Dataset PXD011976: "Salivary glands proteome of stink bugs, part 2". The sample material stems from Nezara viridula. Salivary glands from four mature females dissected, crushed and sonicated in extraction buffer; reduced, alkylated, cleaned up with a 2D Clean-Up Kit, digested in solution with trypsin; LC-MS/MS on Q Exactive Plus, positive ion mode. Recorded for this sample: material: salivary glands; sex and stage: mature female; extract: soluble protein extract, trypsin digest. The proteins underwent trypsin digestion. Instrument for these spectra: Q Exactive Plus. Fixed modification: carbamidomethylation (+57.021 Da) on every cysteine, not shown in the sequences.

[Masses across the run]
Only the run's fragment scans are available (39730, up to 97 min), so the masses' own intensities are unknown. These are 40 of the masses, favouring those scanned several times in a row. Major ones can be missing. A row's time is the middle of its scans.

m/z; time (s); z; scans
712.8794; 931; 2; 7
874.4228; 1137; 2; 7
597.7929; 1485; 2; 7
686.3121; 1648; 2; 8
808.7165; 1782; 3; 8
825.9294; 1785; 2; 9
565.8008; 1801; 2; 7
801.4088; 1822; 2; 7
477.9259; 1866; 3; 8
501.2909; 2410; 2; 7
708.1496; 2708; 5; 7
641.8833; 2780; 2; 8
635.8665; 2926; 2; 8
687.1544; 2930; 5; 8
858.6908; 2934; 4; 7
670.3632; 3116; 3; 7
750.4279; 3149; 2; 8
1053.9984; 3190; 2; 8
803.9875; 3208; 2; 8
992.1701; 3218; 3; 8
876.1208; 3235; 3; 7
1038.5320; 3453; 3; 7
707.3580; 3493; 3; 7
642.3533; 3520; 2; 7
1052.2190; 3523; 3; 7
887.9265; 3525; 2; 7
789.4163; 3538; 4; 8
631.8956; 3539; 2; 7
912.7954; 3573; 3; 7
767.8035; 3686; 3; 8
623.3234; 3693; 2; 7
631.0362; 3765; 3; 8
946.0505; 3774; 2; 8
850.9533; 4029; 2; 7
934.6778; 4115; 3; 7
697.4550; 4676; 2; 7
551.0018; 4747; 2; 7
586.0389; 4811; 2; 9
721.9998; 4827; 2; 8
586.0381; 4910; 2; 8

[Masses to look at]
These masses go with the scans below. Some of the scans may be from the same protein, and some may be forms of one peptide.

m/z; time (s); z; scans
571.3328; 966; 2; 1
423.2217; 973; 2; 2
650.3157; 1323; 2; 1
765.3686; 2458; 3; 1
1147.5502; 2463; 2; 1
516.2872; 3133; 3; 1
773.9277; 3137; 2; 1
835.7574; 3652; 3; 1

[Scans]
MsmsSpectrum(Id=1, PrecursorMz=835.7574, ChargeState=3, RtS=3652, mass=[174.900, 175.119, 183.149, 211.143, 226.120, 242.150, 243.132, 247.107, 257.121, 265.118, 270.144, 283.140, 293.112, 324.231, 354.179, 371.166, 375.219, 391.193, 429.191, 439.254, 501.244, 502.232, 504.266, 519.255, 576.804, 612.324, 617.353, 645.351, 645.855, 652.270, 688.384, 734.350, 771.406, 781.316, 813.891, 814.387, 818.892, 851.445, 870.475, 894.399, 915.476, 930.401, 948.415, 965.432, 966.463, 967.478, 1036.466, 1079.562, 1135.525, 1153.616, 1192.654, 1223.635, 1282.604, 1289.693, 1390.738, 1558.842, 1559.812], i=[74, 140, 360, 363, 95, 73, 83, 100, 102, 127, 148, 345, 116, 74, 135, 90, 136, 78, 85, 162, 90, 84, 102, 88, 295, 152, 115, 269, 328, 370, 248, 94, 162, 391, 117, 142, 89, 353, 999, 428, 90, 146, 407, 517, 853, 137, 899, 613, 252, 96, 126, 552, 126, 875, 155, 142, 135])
Fragment matches: 175.119 y1, 391.193 y3, 652.270 y5, 781.316 y6, 894.399 y7, 965.432 y8, 1036.466 y9, 1135.525 y10, 1282.604 y11, 502.232 b5, 771.406 b8, 870.475 b9, 1223.635 b14, 948.415 y8-NH3, 915.476 y18-H2O++, 226.120 int PGA, 242.150 int VAA, 283.140 int PGAG, 354.179 int PGAGA, 501.244 int PGAGAF
ID: FPAADGVIVPGAGAFVAALETCSER
Confidence: 90%
Alternatives: none in contention
Probably mixed in: EYVQQNWPATPLLDYALEVEK, 3+, precursor 836.09. Ions: 293.112 b2, 504.266 y4, 617.353 y5, 688.384 y6, 851.445 y7, 1079.562 y9, 1289.693 y11, 1390.738 y12, 1558.842 y14

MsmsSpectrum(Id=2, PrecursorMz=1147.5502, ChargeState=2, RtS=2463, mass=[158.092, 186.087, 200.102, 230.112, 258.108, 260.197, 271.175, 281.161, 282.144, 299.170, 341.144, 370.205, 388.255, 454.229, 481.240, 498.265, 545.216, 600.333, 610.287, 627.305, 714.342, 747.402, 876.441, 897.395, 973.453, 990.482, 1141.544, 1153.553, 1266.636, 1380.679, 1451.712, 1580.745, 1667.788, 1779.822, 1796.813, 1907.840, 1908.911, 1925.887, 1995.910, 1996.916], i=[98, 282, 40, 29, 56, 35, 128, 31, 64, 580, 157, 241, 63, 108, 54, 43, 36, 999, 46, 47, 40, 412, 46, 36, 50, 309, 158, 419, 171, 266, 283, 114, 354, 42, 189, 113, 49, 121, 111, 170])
Fragment matches: 260.197 y2, 388.255 y3, 600.333 y5, 747.402 y6, 876.441 y7, 990.482 y8, 1153.553 y9, 1266.636 y10, 1380.679 y11, 1451.712 y12, 1580.745 y13, 1667.788 y14, 1796.813 y15, 1995.910 y17, 186.087 b2, 299.170 b3, 370.205 b4, 498.265 b5, 627.305 b6, 714.342 b7, 1141.544 b11, 973.453 y8-NH3, 1779.822 y15-NH3, 1907.840 y16-NH3, 281.161 b3-H2O, 282.144 b3-NH3, 481.240 b5-NH3, 610.287 b6-NH3, 897.395 b9-NH3, 158.092 a2, 271.175 a3, 200.102 int AQ, 230.112 int QE-CO, 258.108 int QE, 341.144 int PDQ, 454.229 int PDQI, 1996.916 y17 iso1
ID: NALAQESEANLYNEFPDQIK
Confidence: 99%
Alternatives: none in contention

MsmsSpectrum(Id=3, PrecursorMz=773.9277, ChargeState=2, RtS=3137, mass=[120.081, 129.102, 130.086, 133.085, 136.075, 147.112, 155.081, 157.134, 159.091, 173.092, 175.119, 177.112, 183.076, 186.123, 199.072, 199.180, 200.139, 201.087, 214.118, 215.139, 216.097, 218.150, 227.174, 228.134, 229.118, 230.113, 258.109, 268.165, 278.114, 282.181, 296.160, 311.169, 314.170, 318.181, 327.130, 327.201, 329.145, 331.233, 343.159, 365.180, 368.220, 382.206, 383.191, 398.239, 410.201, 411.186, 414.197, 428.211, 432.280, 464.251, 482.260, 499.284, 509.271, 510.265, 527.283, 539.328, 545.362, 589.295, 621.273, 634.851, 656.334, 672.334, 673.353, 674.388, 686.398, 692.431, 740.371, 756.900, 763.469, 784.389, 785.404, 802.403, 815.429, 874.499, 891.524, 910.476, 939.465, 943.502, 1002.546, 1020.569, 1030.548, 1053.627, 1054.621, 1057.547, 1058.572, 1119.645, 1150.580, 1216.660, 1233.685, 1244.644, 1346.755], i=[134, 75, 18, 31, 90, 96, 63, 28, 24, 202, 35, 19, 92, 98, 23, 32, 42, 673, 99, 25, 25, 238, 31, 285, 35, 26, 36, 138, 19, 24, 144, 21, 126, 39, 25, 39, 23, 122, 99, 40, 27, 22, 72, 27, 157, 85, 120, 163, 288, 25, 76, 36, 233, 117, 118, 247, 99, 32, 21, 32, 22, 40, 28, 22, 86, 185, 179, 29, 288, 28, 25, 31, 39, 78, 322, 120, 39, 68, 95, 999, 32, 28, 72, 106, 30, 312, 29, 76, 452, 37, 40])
Fragment matches: 147.112 y1, 218.150 y2, 331.233 y3, 432.280 y4, 545.362 y5, 692.431 y6, 763.469 y7, 891.524 y8, 1020.569 y9, 1119.645 y10, 1233.685 y11, 1346.755 y12, 201.087 b2, 314.170 b3, 428.211 b4, 527.283 b5, 656.334 b6, 784.389 b7, 129.102 y1-H2O, 130.086 y1-NH3, 200.139 y2-H2O, 874.499 y8-NH3, 1002.546 y9-H2O, 1216.660 y11-NH3, 183.076 b2-H2O, 296.160 b3-H2O, 410.201 b4-H2O, 411.186 b4-NH3, 509.271 b5-H2O, 510.265 b5-NH3, 173.092 a2, 499.284 a5, 186.123 int NV-CO, 214.118 int NV, 215.139 int LT, 228.134 int IN, 229.118 int VE, 230.113 int EQ-CO, 258.109 int EQ, 327.201 int INV, 329.145 int EQA, 343.159 int NVE, 398.239 int AINV, 120.081 immonium F
ID: EAINVEQAFLTIAK
Confidence: 99%
Alternatives: none in contention

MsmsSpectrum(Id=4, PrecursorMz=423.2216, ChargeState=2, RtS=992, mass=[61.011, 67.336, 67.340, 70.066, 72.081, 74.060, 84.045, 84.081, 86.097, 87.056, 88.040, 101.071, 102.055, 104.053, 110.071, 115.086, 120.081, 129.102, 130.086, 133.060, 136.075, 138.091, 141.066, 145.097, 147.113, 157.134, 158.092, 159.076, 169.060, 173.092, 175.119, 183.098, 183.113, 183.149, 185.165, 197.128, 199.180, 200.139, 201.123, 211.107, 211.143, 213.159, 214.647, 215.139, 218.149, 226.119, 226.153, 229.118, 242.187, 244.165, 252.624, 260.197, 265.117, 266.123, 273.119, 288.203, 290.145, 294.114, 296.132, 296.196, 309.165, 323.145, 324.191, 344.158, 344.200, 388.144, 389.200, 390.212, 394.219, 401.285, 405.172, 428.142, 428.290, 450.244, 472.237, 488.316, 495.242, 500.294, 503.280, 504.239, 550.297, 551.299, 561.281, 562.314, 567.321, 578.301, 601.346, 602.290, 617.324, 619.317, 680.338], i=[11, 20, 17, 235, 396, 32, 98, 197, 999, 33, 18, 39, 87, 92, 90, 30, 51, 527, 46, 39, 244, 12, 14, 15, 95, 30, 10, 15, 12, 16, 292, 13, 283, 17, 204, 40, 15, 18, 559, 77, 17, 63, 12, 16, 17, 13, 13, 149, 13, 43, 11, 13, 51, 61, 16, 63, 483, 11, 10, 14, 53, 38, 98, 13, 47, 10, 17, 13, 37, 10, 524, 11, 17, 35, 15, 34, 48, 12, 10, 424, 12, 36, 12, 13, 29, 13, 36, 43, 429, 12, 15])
Fragment matches: 175.119 y1, 290.145 y2, 405.172 y3, 504.239 y4, 252.624 y4++, 617.324 y5, 309.165 y5++, 229.118 b2, 158.092 y1-NH3, 273.119 y2-NH3, 388.144 y3-NH3, 211.107 b2-H2O, 324.191 b3-H2O, 102.055 a1, 201.123 a2, 185.165 int VL-CO, 213.159 int VL, 72.081 immonium V, 84.045 immonium E-H2O, 86.097 immonium L/I, 88.040 immonium D
ID: EVLVDDR
Confidence: 85%
Alternatives: none in contention

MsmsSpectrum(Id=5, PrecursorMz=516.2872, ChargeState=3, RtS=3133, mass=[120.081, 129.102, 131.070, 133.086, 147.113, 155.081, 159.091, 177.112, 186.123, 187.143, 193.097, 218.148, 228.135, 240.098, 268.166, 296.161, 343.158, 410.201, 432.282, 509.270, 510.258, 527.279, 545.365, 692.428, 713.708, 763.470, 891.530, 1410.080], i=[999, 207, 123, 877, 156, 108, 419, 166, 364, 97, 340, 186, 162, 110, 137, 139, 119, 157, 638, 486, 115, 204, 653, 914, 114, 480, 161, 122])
The same neutral mass as scan 3, in a different charge state and at about the same time. The peaks in common include that scan's b5, y1, y2, y4, y5, y6, y7 and y8.
Fragment matches: 147.113 y1, 218.148 y2, 432.282 y4, 545.365 y5, 692.428 y6, 763.470 y7, 891.530 y8, 527.279 b5, 129.102 y1-H2O, 296.161 b3-H2O, 410.201 b4-H2O, 509.270 b5-H2O, 510.258 b5-NH3, 228.135 int IN, 120.081 immonium F
ID: EAINVEQAFLTIAK
Confidence: 99%
Alternatives: none in contention

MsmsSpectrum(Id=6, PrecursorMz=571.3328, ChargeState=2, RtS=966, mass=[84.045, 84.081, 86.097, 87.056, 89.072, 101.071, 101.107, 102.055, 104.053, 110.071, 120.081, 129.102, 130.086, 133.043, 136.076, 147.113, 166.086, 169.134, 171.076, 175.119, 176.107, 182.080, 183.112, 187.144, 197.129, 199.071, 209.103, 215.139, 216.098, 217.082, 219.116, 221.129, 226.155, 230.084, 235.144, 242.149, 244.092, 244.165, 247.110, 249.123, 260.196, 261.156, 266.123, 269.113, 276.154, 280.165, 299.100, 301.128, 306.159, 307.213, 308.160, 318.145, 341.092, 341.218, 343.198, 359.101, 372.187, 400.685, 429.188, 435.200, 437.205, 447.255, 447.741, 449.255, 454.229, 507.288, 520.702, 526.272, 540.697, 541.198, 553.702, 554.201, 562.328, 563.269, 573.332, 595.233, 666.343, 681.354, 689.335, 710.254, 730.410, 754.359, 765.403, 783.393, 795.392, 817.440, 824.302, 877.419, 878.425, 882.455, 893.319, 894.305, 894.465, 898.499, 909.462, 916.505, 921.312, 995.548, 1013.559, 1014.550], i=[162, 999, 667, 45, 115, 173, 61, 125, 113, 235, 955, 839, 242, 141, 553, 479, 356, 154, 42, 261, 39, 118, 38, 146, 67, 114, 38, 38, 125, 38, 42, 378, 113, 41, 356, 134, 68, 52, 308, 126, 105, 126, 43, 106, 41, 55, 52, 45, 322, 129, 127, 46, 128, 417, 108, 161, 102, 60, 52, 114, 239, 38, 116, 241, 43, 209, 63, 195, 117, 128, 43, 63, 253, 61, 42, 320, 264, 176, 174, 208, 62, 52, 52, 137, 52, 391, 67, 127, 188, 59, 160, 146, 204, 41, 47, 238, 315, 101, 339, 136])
Fragment matches: 147.113 y1, 260.196 y2, 730.410 y7, 817.440 y8, 916.505 y9, 1013.559 y10, 507.288 y10++, 226.155 b2, 235.144 b5++, 783.393 b8, 882.455 b9, 995.548 b10, 129.102 y1-H2O, 130.086 y1-NH3, 898.499 y9-H2O, 307.213 b3-H2O, 101.107 a1, 562.328 precursor-H2O++, 216.098 int SGA, 84.045 immonium Q-NH3, 84.081 immonium K-NH3, 86.097 immonium L/I, 101.071 immonium Q
ID: KPVSGAQDVLK
Confidence: 99%
Alternatives: none in contention

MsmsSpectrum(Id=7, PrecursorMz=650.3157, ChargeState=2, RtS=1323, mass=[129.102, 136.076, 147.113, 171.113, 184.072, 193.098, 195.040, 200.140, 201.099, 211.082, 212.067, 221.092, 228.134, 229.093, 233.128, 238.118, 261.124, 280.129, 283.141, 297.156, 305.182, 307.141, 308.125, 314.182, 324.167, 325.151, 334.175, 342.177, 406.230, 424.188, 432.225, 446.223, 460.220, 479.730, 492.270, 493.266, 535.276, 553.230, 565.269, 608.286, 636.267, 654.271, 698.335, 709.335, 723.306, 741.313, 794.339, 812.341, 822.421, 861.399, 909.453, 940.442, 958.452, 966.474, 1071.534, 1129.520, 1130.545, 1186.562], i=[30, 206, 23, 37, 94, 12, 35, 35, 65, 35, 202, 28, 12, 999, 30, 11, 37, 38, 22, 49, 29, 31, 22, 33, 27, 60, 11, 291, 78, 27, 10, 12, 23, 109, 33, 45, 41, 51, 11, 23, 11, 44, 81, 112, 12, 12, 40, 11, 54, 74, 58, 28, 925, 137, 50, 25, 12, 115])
Fragment matches: 147.113 y1, 305.182 y3, 406.230 y4, 535.276 y5, 698.335 y6, 861.399 y7, 958.452 y8, 479.730 y8++, 1071.534 y9, 229.093 b2, 342.177 b3, 129.102 y1-H2O, 200.140 y2-H2O, 940.442 y8-H2O, 211.082 b2-H2O, 212.067 b2-NH3, 324.167 b3-H2O, 325.151 b3-NH3, 201.099 a2, 314.182 a3, 228.134 int NI, 233.128 int PY-CO, 261.124 int PY, 424.188 int PYY, 553.230 int PYYE, 741.313 int PYYETS, 136.076 immonium Y
ID: NNIPYYETSAK
Confidence: 99%
Alternatives: none in contention

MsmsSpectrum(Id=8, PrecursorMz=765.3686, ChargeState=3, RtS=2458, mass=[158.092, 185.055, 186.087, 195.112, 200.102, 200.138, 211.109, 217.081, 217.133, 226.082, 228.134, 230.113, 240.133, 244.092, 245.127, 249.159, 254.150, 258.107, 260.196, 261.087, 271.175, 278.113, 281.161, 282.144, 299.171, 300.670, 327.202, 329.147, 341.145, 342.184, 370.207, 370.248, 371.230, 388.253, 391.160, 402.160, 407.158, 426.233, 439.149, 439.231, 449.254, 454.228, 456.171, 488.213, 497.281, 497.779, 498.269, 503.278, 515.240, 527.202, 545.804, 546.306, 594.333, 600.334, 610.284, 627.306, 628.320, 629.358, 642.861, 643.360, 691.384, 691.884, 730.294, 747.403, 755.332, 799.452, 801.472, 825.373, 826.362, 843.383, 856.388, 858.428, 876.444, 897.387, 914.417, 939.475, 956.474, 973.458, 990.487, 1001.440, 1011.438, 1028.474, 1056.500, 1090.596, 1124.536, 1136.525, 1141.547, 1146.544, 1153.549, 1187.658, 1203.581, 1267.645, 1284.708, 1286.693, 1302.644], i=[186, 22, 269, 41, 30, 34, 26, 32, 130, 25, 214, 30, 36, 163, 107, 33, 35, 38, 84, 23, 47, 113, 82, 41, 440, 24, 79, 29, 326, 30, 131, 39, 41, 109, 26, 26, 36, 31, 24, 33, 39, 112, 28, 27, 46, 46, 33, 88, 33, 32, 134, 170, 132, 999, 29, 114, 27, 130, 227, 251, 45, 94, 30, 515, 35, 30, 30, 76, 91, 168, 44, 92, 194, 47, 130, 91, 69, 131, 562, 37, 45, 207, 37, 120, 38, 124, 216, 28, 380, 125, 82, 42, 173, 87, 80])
Same neutral mass as scan 2, at another charge and at about the same time. Shared peaks include that scan's b11, y2, y3, y5, y6, y7, y8 and y9.
Fragment matches: 260.196 y2, 388.253 y3, 503.278 y4, 600.334 y5, 300.670 y5++, 747.403 y6, 876.444 y7, 990.487 y8, 1153.549 y9, 186.087 b2, 299.171 b3, 370.207 b4, 498.269 b5, 627.306 b6, 843.383 b8, 914.417 b9, 1141.547 b11, 371.230 y3-NH3, 858.428 y7-H2O, 973.458 y8-NH3, 1136.525 y9-NH3, 281.161 b3-H2O, 282.144 b3-NH3, 610.284 b6-NH3, 825.373 b8-H2O, 826.362 b8-NH3, 897.387 b9-NH3, 1011.438 b10-NH3, 158.092 a2, 271.175 a3, 200.102 int AQ, 200.138 int NL-CO, 217.081 int ES, 217.133 int FP-CO, 226.082 int NE-H2O, 228.134 int NL, 230.113 int QE-CO, 244.092 int NE, 245.127 int FP, 258.107 int QE, 278.113 int YN, 329.147 int AQE, 341.145 int PDQ, 391.160 int NEF, 402.160 int SEAN, 407.158 int YNE, 454.228 int PDQI, 488.213 int NEFP
ID: NALAQESEANLYNEFPDQIK
Confidence: 99%
Alternatives: none in contention

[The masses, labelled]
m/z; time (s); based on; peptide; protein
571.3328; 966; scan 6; KPVSGAQDVLK; Phosphoglycolate phosphatase (A0A9P0E9S3)
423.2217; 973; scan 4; EVLVDDR; Rab7 (A0A9P0E708)
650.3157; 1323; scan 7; NNIPYYETSAK; Rab7 (A0A9P0E708)
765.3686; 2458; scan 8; NALAQESEANLYNEFPDQIK; Rab7 (A0A9P0E708)
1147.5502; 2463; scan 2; NALAQESEANLYNEFPDQIK; Rab7 (A0A9P0E708)
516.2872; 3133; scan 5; EAINVEQAFLTIAK; Rab7 (A0A9P0E708)
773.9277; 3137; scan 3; EAINVEQAFLTIAK; Rab7 (A0A9P0E708)
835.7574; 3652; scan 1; FPAADGVIVPGAGAFVAALETCSER; Phosphoglycolate phosphatase (A0A9P0E9S3)

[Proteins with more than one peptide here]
- Scans 1 and 6: 2 peptides of Phosphoglycolate phosphatase (NEZAVI_LOCUS1243, A0A9P0E9S3). These scans cover residues 37-47 and 193-217 of its 307 residues.
- Scans 2, 3, 4, 5, 7 and 8: 4 peptides of Rab7 (NEZAVI_LOCUS5468, A0A9P0E708). These scans cover residues 49-55 and 147-191 of its 206 residues.